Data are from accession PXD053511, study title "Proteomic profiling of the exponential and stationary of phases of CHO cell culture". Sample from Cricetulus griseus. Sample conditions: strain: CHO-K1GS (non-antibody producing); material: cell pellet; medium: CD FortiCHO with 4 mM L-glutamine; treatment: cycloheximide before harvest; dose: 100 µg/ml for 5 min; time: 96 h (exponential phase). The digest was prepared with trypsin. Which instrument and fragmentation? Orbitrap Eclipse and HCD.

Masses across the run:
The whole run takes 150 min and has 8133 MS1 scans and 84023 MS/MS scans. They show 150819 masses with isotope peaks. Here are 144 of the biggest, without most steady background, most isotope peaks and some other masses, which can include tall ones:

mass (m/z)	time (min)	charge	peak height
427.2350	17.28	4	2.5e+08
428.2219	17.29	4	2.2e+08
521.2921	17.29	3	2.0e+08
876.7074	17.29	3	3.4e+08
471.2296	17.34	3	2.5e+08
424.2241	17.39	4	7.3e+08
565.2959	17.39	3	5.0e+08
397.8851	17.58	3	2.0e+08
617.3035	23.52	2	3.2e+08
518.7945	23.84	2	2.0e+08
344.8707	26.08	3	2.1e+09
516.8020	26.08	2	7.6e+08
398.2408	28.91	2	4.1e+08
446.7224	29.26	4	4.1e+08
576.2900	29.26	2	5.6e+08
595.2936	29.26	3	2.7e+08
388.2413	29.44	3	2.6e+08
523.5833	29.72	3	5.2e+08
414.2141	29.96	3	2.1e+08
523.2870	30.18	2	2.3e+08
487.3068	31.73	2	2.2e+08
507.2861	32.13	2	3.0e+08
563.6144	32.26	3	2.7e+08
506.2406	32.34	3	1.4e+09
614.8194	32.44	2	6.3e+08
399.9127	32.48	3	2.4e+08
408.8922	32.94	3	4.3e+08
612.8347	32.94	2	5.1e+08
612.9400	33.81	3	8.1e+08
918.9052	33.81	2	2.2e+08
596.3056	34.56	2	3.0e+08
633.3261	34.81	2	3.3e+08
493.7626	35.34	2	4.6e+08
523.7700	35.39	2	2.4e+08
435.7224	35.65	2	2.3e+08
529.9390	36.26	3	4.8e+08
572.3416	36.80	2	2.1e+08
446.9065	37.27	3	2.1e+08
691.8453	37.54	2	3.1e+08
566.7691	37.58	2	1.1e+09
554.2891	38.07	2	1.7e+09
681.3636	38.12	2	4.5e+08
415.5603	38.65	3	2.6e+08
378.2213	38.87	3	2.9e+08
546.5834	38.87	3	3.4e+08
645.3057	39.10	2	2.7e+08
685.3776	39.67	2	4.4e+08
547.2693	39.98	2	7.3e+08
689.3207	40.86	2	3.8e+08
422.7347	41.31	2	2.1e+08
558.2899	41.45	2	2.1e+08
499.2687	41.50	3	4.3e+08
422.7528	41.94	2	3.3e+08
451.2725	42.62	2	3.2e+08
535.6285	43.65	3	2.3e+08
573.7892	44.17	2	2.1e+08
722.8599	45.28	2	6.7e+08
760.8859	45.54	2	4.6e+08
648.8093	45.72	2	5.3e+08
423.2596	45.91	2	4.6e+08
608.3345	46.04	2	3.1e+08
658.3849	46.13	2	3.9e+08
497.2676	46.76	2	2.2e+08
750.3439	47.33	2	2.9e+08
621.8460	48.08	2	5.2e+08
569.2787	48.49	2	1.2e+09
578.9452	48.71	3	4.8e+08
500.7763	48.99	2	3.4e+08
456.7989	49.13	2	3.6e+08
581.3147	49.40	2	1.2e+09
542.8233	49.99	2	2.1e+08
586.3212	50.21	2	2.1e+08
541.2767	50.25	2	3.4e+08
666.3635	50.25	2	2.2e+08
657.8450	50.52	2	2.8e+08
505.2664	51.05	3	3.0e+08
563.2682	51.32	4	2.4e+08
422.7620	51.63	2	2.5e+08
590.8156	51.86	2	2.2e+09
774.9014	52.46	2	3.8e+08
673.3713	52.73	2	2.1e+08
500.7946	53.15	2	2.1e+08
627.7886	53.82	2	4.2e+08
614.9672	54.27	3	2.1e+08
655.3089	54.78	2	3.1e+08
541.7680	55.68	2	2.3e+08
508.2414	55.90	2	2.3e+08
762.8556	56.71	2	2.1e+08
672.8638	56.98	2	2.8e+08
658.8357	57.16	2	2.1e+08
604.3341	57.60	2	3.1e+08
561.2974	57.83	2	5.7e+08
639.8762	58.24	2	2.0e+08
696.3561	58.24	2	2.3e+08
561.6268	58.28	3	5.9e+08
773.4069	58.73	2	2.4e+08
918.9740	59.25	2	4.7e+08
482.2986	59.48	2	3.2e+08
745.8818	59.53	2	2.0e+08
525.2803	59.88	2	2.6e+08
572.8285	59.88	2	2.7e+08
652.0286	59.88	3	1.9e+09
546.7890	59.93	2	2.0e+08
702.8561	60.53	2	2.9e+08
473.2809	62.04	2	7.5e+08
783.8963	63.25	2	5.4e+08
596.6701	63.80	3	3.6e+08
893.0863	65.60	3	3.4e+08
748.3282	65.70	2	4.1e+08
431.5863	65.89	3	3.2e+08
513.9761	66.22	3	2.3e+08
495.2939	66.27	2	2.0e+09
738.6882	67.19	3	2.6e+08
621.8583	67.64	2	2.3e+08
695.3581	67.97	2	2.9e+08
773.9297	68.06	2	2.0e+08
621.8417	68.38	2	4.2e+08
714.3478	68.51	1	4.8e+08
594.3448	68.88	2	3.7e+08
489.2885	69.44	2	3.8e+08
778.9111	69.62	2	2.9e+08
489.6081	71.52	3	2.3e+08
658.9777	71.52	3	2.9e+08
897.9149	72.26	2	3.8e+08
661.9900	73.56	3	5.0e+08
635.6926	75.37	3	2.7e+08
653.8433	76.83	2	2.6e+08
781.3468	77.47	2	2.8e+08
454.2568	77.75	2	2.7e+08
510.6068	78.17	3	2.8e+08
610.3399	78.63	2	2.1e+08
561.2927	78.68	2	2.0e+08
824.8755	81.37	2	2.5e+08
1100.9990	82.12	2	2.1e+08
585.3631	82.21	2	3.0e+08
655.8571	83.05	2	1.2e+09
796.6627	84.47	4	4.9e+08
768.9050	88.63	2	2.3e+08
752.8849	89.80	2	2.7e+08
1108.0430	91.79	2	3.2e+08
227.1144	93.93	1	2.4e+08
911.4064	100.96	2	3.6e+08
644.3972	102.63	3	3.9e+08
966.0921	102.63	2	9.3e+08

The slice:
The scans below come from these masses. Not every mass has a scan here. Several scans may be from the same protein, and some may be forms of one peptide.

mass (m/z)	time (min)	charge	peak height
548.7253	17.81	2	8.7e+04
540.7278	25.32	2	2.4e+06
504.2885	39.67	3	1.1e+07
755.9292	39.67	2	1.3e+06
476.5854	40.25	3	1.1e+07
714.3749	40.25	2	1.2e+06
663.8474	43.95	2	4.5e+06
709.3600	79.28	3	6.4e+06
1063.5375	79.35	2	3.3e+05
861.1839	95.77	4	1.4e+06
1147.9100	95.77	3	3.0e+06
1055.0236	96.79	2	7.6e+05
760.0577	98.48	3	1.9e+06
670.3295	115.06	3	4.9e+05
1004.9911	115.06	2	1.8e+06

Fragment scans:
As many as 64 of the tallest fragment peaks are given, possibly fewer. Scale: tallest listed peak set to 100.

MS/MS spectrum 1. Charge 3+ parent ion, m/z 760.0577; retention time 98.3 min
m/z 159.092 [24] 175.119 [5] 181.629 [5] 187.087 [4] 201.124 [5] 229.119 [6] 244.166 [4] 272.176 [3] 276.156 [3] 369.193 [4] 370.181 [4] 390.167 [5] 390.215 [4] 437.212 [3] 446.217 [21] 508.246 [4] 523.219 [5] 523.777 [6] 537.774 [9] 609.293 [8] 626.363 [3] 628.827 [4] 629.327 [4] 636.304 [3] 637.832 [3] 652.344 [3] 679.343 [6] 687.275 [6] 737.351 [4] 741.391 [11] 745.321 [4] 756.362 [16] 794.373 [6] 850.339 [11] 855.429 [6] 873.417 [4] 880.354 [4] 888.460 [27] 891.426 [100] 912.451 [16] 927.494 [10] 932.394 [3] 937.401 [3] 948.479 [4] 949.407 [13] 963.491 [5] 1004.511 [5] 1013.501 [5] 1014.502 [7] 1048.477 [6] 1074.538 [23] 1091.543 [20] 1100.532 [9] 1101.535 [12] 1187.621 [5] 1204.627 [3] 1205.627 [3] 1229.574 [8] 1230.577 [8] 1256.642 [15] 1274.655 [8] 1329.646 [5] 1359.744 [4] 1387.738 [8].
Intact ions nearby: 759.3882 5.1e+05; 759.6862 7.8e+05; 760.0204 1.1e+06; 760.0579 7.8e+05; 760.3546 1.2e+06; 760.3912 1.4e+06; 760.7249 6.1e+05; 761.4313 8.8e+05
Best hit: LRDIQDFWISLPGTLC[+57.0215]SEK
Confidence in the match: confident
Annotation:
- y2, 276.156
- y4, 523.219
- y5, 636.304
- y6, 737.351
- y7, 794.373
- y8, 891.426
- y8²⁺, 446.217
- y9, 1004.511
- y10, 1091.543
- y11, 1204.627
- b5, 626.363
- b6, 741.391
- b7, 888.460
- b8, 1074.538
- b8²⁺, 537.774
- b9, 1187.621
- b10, 1274.655
- b10²⁺, 637.832
- b11, 1387.738
- y8-H2O, 873.417
- y8-H2O²⁺, 437.212
- b10-H2O, 1256.642
- b10-H2O²⁺, 628.827
- a11, 1359.744
- IS internal, 201.124
- DI internal, 229.119
- imm. W, 159.092
- b10-H2O²⁺+i, 629.327
- y11+i, 1205.627

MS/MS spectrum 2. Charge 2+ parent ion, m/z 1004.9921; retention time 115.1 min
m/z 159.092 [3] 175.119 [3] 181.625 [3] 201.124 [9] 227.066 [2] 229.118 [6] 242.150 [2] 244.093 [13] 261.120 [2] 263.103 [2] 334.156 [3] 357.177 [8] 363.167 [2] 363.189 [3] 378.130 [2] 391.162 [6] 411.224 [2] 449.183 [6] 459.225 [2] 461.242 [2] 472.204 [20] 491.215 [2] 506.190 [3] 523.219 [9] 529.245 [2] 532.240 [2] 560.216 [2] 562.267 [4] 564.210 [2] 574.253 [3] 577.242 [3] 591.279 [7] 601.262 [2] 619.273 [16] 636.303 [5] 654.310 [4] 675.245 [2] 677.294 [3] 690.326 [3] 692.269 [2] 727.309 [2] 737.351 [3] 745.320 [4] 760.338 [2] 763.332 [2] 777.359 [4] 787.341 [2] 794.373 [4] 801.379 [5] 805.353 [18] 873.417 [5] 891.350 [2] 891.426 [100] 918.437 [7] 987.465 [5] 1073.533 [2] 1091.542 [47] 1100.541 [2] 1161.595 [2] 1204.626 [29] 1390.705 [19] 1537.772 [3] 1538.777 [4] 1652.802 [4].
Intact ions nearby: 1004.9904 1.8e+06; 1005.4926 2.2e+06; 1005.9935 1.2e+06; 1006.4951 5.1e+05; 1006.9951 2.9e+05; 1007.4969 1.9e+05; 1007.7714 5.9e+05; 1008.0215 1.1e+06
Relative to scan 1, the neutral mass is about 269.18 Da lighter. The peaks in common include that scan's y4, y5, y6, y7, y8, y10 and y11. Shifted by that mass: that scan's b5 to 357.177 (b3 here), b6 to 472.204 (b4 here), b7 to 619.273 (b5 here), b8 to 805.353 (b6 here), b9 to 918.437 (b7 here).
Best hit: DIQDFWISLPGTLC[+57.0215]SEK
Confidence in the match: confident
Annotation:
- y3, 363.189
- y4, 523.219
- y5, 636.303
- y6, 737.351
- y7, 794.373
- y8, 891.426
- y10, 1091.542
- y11, 1204.626
- y12, 1390.705
- y13, 1537.772
- y14, 1652.802
- b2, 229.118
- b3, 357.177
- b4, 472.204
- b5, 619.273
- b6, 805.353
- b7, 918.437
- y4-NH3, 506.190
- y8-H2O, 873.417
- y10-H2O, 1073.533
- b5-H2O, 601.262
- b6-H2O, 787.341
- b8-H2O, 987.465
- b9-H2O, 1100.541
- a2, 201.124
- a5, 591.279
- a6, 777.359
- IQ internal, 242.150
- QD internal, 244.093
- DF internal, 263.103
- FW internal, 334.156
- QDF internal, 391.162
- DFW internal, 449.183
- PGTLC[+57.0215] internal, 529.245
- DFWI internal, 562.267
- QDFW internal, 577.242
- imm. W, 159.092
- y13+i, 1538.777

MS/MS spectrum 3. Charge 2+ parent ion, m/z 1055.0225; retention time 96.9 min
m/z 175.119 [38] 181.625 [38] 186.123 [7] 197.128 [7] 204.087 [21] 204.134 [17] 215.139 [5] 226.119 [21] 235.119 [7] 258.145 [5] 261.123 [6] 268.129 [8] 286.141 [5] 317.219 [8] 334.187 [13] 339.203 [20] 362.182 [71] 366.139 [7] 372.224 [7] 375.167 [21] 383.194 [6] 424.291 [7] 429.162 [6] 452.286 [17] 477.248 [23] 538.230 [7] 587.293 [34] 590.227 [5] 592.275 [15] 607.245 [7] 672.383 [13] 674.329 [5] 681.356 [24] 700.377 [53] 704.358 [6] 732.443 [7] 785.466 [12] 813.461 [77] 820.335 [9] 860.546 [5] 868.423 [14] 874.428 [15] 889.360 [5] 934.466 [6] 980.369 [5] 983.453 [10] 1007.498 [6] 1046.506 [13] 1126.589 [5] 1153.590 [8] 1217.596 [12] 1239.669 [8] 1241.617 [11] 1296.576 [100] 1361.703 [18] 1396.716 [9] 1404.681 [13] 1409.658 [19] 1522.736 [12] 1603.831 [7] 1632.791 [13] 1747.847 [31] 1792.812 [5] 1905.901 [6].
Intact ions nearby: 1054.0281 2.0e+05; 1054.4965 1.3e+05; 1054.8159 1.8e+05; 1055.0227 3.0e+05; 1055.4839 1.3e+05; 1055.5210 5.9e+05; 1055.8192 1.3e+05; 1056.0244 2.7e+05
Best hit: [-17.0265]-QLHPQLLPTDDYLDC[+57.0215]LGK
Confidence in the match: confident
Annotation:
- y2, 204.134
- y3, 317.219
- y4, 477.248
- y5, 592.275
- y7, 868.423
- y8, 983.453
- y11, 1296.576
- y12, 1409.658
- y13, 1522.736
- y15, 1747.847
- y15²⁺, 874.428
- b3, 362.182
- b5, 587.293
- b6, 700.377
- b7, 813.461
- b10, 1126.589
- b11, 1241.617
- b12, 1404.681
- b14, 1632.791
- b15, 1792.812
- b16, 1905.901
- y2-H2O, 186.123
- a2, 197.128
- a3, 334.187
- a6, 672.383
- a7, 785.466
- precursor-NH3²⁺, 1046.506
- PQ internal, 226.119
- HP internal, 235.119
- PQL internal, 339.203
- PTDD internal, 429.162
- PQLL internal, 452.286

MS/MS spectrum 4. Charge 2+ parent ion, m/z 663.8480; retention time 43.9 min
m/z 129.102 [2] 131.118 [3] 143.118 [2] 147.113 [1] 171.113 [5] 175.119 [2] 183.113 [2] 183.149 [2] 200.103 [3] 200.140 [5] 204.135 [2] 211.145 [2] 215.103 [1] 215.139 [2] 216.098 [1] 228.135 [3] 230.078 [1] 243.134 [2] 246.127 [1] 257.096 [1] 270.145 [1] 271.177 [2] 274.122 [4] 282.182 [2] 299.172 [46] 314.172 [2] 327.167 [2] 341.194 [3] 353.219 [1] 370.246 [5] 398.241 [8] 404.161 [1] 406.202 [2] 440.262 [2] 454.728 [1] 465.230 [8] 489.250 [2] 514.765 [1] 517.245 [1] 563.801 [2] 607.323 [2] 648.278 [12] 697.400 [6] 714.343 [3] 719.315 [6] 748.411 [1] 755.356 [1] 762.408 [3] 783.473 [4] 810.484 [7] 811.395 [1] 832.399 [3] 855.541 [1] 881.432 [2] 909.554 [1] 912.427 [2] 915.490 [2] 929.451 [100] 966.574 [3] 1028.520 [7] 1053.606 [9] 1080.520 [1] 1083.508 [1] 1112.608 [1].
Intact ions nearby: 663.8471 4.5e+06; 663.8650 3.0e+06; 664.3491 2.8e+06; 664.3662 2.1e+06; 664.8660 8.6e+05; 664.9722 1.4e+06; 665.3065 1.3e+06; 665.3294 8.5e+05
Best hit: VAQVPLAPEC[+57.0215]SR
Confidence in the match: confident
Annotation:
- y1, 175.119
- y5, 648.278
- y6, 719.315
- y7, 832.399
- y8, 929.451
- y8²⁺, 465.230
- y9, 1028.520
- y9²⁺, 514.765
- b2, 171.113
- b3, 299.172
- b4, 398.241
- y8-NH3, 912.427
- a2, 143.118
- a3, 271.177
- a4, 370.246
- PL-CO internal, 183.149
- AQ internal, 200.103
- QV-CO internal, 200.140
- PL internal, 211.145
- QV internal, 228.135
- PLA internal, 282.182
Probable second peptide in the scan: LC[+57.0215]SGVLGTVVHGK (2+, m/z 663.87): y1 147.113, y2 204.135, b2 274.122, y3 341.194, y4 440.262, b5 517.245, y7 697.400, y8 810.484, y9 909.554, y10 966.574, y11 1053.606

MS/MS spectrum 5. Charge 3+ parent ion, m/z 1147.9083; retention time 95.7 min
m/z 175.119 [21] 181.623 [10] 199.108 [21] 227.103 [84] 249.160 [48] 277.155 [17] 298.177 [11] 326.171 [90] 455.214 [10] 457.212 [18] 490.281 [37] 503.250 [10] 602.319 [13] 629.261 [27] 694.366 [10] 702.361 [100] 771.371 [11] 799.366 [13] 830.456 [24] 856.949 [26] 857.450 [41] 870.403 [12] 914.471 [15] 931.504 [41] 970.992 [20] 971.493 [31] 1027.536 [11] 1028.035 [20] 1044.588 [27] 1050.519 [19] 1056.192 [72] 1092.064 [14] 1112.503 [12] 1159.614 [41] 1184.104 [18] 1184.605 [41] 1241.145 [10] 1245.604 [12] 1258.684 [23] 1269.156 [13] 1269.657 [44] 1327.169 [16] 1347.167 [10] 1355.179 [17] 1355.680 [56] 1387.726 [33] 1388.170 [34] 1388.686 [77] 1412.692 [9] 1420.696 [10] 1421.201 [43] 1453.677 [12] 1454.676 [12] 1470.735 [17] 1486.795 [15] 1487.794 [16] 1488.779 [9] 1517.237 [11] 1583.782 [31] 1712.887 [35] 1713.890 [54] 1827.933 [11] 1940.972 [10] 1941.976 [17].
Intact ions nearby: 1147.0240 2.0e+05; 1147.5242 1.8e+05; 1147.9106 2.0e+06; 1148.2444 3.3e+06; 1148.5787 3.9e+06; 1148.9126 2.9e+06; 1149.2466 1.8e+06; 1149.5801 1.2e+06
Best hit: YLPEVMGDGLANQINNPEVEVDITKPDMAIR
Confidence in the match: confident
Annotation:
- y1, 175.119
- y4, 490.281
- y6, 702.361
- y7, 830.456
- y8, 931.504
- y9, 1044.588
- y10, 1159.614
- y11, 1258.684
- y12, 1387.726
- y12²⁺, 694.366
- y13, 1486.795
- y15, 1712.887
- y15²⁺, 856.949
- y17, 1940.972
- y17²⁺, 970.992
- y18²⁺, 1027.536
- y21²⁺, 1184.104
- y23²⁺, 1269.156
- y25²⁺, 1355.179
- y26²⁺, 1420.696
- b2, 277.155
- b4, 503.250
- b5, 602.319
- y8-NH3, 914.471
- a2, 249.160
- PEV internal, 326.171
- PEVE internal, 455.214
- PEVM internal, 457.212
- PEVMGD internal, 629.261
- y15²⁺+i, 857.450
- y17²⁺+i, 971.493
- y18²⁺+i, 1028.035
- y21²⁺+i, 1184.605
- y13+i, 1487.794
- y15+i, 1713.890
- y17+i, 1941.976

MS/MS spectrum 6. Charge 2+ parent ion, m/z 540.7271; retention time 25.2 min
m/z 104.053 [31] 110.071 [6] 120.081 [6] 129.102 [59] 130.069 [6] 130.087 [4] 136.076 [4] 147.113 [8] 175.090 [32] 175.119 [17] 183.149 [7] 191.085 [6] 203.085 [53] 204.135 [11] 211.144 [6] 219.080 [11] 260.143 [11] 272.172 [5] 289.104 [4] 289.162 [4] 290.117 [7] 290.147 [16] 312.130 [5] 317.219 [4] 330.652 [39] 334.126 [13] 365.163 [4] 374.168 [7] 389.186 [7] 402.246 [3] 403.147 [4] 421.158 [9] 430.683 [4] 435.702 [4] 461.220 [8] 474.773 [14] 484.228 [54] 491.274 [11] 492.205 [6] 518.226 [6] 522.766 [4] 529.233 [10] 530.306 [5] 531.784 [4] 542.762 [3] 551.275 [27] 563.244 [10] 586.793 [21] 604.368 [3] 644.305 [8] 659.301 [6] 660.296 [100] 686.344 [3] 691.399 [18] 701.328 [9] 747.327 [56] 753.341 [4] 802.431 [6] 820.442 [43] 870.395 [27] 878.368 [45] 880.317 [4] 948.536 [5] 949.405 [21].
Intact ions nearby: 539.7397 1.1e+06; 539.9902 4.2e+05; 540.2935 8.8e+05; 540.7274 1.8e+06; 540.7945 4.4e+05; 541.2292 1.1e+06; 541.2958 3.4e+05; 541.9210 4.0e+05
Best hit: MAMSPASDDR
Confidence in the match: confident
Annotation:
- y1, 175.119
- y2, 290.147
- y4, 492.205
- y5, 563.244
- y6, 660.296
- y6²⁺, 330.652
- y7, 747.327
- y7²⁺, 374.168
- y8, 878.368
- y9, 949.405
- b2, 203.085
- b3, 334.126
- b4, 421.158
- y7-H2O²⁺, 365.163
- y8-H2O²⁺, 430.683
- b4-H2O, 403.147
- a2, 175.090
- MS-CO internal, 191.085
- MS internal, 219.080
- AMS internal, 290.117
- imm. M, 104.053
Probable second peptide in the scan: MKESLSSIGK (2+, m/z 540.29): y1 147.113, y2 204.135, b2 260.143, y3 317.219, b3 389.186, y6 604.368, y7 691.399, y8 820.442, y9 948.536

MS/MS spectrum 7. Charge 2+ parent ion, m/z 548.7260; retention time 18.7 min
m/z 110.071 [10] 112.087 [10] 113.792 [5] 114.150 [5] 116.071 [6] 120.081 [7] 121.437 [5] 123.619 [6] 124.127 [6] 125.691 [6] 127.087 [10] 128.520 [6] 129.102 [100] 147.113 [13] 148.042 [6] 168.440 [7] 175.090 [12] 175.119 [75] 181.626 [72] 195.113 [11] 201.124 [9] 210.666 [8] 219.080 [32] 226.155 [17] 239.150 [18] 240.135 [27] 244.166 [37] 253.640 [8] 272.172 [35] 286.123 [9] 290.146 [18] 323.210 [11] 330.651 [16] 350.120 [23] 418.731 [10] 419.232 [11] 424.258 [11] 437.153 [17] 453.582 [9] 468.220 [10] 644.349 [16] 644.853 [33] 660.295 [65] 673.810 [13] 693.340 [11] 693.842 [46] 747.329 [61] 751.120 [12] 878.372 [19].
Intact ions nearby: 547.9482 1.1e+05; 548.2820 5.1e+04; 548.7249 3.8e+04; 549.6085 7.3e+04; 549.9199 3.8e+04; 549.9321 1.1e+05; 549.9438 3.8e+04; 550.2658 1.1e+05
Against scan 6, this peptide measures about 16.00 Da heavier. The peaks in common include scan 6's y1, y2, y6, y6²⁺, y7 and y8. Shifted by that mass: that scan's b2 to 219.080, b3 to 350.120, b4 to 437.153.
Best hit: M[+15.9949]AMSPASDDR
Confidence in the match: confident
Annotation:
- y1, 175.119
- y2, 290.146
- y6, 660.295
- y6²⁺, 330.651
- y7, 747.329
- y8, 878.372
- b2, 219.080
- b3, 350.120
- b4, 437.153
- b3-CH4SO, 286.123
- imm. R-NH3, 112.087

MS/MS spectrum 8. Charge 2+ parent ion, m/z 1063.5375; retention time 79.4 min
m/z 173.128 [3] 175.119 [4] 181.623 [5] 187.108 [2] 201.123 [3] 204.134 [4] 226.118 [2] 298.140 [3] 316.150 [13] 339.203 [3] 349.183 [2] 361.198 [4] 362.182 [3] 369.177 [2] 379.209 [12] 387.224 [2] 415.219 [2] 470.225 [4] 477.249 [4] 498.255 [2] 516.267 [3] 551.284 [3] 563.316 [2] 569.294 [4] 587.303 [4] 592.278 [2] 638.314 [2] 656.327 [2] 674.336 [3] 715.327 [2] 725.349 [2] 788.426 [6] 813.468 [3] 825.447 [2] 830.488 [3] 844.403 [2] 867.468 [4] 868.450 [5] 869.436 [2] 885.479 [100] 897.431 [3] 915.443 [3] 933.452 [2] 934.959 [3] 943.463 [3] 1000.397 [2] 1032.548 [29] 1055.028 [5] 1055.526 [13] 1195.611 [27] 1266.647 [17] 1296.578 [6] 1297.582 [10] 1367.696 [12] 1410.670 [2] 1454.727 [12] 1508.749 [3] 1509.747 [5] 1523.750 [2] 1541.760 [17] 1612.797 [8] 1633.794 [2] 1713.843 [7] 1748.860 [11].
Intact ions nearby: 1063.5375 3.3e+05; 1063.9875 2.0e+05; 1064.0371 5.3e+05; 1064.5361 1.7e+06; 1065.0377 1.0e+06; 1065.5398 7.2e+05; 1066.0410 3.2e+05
Compared with scan 3, the neutral mass is about 17.03 Da heavier. Shared peaks include that scan's y2, y4, y5 and y11. Moved by the same mass: scan 3's b3 to 379.209, b7 to 830.488.
Best hit: QLHPQLLPTDDYLDC[+57.0215]LGK
Confidence in the match: fairly confident
Annotation:
- y2, 204.134
- y4, 477.249
- y5, 592.278
- y11, 1296.578
- b3, 379.209
- b7, 830.488
- y2-NH3, 187.108
- b3-H2O, 361.198
- b3-NH3, 362.182
- b7-NH3, 813.468
- precursor-NH3²⁺, 1055.028
Probable second peptide in the scan: SLDVTASSTAYFPPGATLSSR (2+, m/z 1064.54): y1 175.119, b2 201.123, b3 316.150, y3 349.183, b4 415.219, b5 516.267, y5 563.316, b6 587.303, b7 674.336, y8 788.426, y9 885.479, b10 933.452, y10 1032.548, y11 1195.611, y12 1266.647, y13 1367.696, y14 1454.727, y15 1541.760, y16 1612.797, y17 1713.843

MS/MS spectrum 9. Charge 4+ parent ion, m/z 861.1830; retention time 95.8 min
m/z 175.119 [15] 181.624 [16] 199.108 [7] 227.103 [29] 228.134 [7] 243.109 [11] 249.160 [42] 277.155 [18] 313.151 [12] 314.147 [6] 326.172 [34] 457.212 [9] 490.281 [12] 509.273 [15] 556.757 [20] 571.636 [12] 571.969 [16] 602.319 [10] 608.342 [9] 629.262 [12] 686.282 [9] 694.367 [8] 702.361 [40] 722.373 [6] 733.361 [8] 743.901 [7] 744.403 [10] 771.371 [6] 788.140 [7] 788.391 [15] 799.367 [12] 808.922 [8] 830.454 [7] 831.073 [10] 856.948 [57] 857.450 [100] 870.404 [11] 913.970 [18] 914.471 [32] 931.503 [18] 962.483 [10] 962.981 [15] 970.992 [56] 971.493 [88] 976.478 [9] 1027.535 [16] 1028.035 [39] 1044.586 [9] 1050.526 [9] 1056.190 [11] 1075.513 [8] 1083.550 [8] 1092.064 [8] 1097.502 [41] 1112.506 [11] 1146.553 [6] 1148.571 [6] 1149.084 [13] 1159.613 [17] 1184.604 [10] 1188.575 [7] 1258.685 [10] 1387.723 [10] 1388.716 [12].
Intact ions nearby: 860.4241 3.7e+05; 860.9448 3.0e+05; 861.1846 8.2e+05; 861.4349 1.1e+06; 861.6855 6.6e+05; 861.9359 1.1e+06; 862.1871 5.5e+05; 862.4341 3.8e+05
Same neutral mass as scan 5, at another charge and at about the same time. Shared peaks include that scan's y9, y10, y11, y12, y12²⁺, y15²⁺, y17²⁺ and y18²⁺.
Best hit: YLPEVMGDGLANQINNPEVEVDITKPDMAIR
Confidence in the match: confident
Annotation:
- y1, 175.119
- y4, 490.281
- y6, 702.361
- y7, 830.454
- y8, 931.503
- y9, 1044.586
- y10, 1159.613
- y11, 1258.685
- y12, 1387.723
- y12²⁺, 694.367
- y13²⁺, 743.901
- y15²⁺, 856.948
- y15³⁺, 571.636
- y16²⁺, 913.970
- y17²⁺, 970.992
- y18²⁺, 1027.535
- b2, 277.155
- b5, 602.319
- b6, 733.361
- b10, 1075.513
- b11, 1146.553
- y8-NH3, 914.471
- y17-NH3²⁺, 962.483
- a2, 249.160
- PE-CO internal, 199.108
- PE internal, 227.103
- IN internal, 228.134
- NQ internal, 243.109
- ANQ internal, 314.147
- PEV internal, 326.172
- PEVM internal, 457.212
- PEVMGD internal, 629.262
- y15³⁺+i, 571.969
- y13²⁺+i, 744.403
- y15²⁺+i, 857.450
- y17-NH3²⁺+i, 962.981
- y17²⁺+i, 971.493
- y18²⁺+i, 1028.035
- y12+i, 1388.716

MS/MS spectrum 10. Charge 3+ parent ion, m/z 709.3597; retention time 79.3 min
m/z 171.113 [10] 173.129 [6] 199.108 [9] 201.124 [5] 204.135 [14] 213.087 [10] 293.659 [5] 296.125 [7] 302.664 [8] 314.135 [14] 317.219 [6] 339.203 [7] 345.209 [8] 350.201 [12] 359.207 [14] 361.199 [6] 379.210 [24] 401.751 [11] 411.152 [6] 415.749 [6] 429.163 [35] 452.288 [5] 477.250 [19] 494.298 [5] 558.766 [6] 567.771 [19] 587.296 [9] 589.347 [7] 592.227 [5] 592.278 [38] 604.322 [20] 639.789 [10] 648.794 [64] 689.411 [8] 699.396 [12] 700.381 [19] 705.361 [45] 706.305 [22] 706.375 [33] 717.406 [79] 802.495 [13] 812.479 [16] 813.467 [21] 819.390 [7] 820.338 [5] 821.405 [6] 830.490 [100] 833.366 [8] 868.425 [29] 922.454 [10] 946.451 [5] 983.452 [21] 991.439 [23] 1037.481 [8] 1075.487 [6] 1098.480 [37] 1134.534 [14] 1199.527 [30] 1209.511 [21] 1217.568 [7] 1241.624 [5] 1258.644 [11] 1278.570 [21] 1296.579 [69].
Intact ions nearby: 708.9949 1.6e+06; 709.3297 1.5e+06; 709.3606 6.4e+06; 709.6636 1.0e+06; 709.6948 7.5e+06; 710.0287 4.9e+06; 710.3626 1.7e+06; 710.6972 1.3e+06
The same neutral mass as scan 8, at another charge and at about the same time. Shared peaks include that scan's b3, b7, y2, y4, y5 and y11.
Best hit: QLHPQLLPTDDYLDC[+57.0215]LGK
Confidence in the match: confident
Annotation:
- y2, 204.135
- y3, 317.219
- y4, 477.250
- y5, 592.278
- y6, 705.361
- y7, 868.425
- y8, 983.452
- y9, 1098.480
- y10, 1199.527
- y11, 1296.579
- y11²⁺, 648.794
- b3, 379.210
- b5, 604.322
- b5²⁺, 302.664
- b6, 717.406
- b6²⁺, 359.207
- b7, 830.490
- b7²⁺, 415.749
- b11, 1258.644
- y11-H2O, 1278.570
- y11-H2O²⁺, 639.789
- b3-H2O, 361.199
- b5-NH3, 587.296
- b5-H2O²⁺, 293.659
- b6-H2O, 699.396
- b6-NH3, 700.381
- b6-H2O²⁺, 350.201
- b7-H2O, 812.479
- b7-NH3, 813.467
- b11-NH3, 1241.624
- a6, 689.411
- a7, 802.495
- LG internal, 171.113
- PT internal, 199.108
- PTD-H2O internal, 296.125
- PTD internal, 314.135
- PQL internal, 339.203
- PTDD internal, 429.163
- PQLL internal, 452.288
- PTDDY internal, 592.227
Probable second peptide in the scan: KDEDAFLGDPDTDPDSFLK (3+, m/z 708.99): y4 494.298, b6 706.305, y6 706.375, b7 819.390, y7 821.405, y8 922.454, b9 991.439, y9 1037.481, y10 1134.534

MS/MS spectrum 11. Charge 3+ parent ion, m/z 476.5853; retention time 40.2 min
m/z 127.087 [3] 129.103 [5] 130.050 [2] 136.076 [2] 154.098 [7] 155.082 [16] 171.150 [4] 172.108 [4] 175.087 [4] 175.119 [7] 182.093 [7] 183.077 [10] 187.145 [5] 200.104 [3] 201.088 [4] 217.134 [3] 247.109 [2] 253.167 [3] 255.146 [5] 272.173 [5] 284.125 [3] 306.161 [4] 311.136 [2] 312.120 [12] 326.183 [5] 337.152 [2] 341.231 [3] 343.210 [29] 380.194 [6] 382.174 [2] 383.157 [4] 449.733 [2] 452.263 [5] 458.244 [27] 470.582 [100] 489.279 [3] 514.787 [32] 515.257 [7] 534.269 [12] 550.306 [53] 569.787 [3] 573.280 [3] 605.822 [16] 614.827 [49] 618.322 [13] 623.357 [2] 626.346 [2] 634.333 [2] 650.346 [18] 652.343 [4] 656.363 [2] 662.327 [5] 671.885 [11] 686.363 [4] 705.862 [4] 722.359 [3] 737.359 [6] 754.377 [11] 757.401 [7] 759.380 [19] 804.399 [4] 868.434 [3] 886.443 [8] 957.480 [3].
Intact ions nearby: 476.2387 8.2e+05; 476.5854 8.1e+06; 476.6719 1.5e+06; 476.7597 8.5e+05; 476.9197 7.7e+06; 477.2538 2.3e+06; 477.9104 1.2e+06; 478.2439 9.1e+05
Best hit: QAEALRPFGDAPR
Confidence in the match: confident
Annotation:
- y1, 175.119
- y2, 272.173
- y3, 343.210
- y3²⁺, 172.108
- y5, 515.257
- y6, 662.327
- y7, 759.380
- y7²⁺, 380.194
- y9²⁺, 514.787
- y10²⁺, 550.306
- y11²⁺, 614.827
- y12²⁺, 650.346
- b2, 200.104
- y2-NH3, 255.146
- y3-NH3, 326.183
- y8-NH3²⁺, 449.733
- y11-H2O²⁺, 605.822
- b2-H2O, 182.093
- b2-NH3, 183.077
- b3-H2O, 311.136
- b3-NH3, 312.120
- b4-H2O, 382.174
- b4-NH3, 383.157
- b6-NH3, 652.343
- b10-H2O²⁺, 534.269
- b11-H2O²⁺, 569.787
- precursor-H2O³⁺, 470.582
- AE internal, 201.088
- DAP internal, 284.125
- ALR internal, 341.231

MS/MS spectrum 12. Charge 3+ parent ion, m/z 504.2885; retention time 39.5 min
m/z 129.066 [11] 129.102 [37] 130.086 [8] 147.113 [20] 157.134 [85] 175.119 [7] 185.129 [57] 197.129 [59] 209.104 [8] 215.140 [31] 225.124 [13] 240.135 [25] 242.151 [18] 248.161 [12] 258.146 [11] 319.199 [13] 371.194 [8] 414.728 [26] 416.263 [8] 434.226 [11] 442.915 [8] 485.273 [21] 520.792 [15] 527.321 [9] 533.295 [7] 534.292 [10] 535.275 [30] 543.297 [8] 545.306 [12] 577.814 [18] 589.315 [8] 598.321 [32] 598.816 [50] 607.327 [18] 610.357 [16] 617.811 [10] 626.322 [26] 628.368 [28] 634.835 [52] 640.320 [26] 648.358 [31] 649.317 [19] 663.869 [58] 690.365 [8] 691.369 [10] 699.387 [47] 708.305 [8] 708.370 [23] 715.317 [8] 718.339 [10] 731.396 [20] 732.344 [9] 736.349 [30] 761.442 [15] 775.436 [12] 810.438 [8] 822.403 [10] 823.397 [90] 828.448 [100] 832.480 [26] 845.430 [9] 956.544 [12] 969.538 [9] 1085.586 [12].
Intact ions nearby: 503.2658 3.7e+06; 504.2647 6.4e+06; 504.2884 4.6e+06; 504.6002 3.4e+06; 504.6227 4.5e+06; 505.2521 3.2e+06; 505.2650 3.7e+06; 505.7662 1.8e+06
Best hit: LALQEKPPTGSLEK
Confidence in the match: confident
Annotation:
- y1, 147.113
- y5, 533.295
- y7, 731.396
- y8, 828.448
- y8²⁺, 414.728
- y9, 956.544
- y10, 1085.586
- y10²⁺, 543.297
- y11²⁺, 607.327
- y12²⁺, 663.869
- y12³⁺, 442.915
- y13²⁺, 699.387
- b2, 185.129
- y1-H2O, 129.102
- y1-NH3, 130.086
- y2-H2O, 258.146
- y8-H2O, 810.438
- y10-H2O²⁺, 534.292
- y11-H2O²⁺, 598.321
- y11-NH3²⁺, 598.816
- a2, 157.134
- LQ internal, 242.151
- LQE internal, 371.194
Probable second peptide in the scan: KGVLETFSGTETNK (3+, m/z 504.26): b5 527.321, b6 628.368, y6 649.317, y7 736.349, b7 775.436

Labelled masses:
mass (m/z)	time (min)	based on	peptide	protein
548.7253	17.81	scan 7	M[+15.9949]AMSPASDDR	Glypican-1 (G3H4T5)
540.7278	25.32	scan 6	MAMSPASDDR	Glypican-1 (G3H4T5)
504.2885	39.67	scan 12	LALQEKPPTGSLEK	Glypican-1 (G3H4T5)
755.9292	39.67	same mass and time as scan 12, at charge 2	LALQEKPPTGSLEK	Glypican-1 (G3H4T5)
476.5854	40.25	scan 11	QAEALRPFGDAPR	Glypican-1 (G3H4T5)
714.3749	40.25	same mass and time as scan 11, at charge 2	QAEALRPFGDAPR	Glypican-1 (G3H4T5)
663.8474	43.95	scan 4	VAQVPLAPEC[+57.0215]SR	Glypican-1 (G3H4T5)
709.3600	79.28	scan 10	QLHPQLLPTDDYLDC[+57.0215]LGK	Glypican-1 (G3H4T5)
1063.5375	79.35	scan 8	QLHPQLLPTDDYLDC[+57.0215]LGK	Glypican-1 (G3H4T5)
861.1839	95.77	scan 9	YLPEVMGDGLANQINNPEVEVDITKPDMAIR	Glypican-1 (G3H4T5)
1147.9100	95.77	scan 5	YLPEVMGDGLANQINNPEVEVDITKPDMAIR	Glypican-1 (G3H4T5)
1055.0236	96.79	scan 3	[-17.0265]-QLHPQLLPTDDYLDC[+57.0215]LGK	Glypican-1 (G3H4T5)
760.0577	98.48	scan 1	LRDIQDFWISLPGTLC[+57.0215]SEK	Glypican-1 (G3H4T5)
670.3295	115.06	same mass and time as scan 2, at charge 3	DIQDFWISLPGTLC[+57.0215]SEK	Glypican-1 (G3H4T5)
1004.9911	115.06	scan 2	DIQDFWISLPGTLC[+57.0215]SEK	Glypican-1 (G3H4T5)

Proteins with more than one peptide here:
- Scans 1, 2, 3, 4, 5, 6, 7, 8, 9, 10, 11 and 12: 8 peptides of Glypican-1 (I79_005296, G3H4T5). These scans cover residues 400-430, 460-471, 587-600, 609-637 and 647-677 of its 781 residues.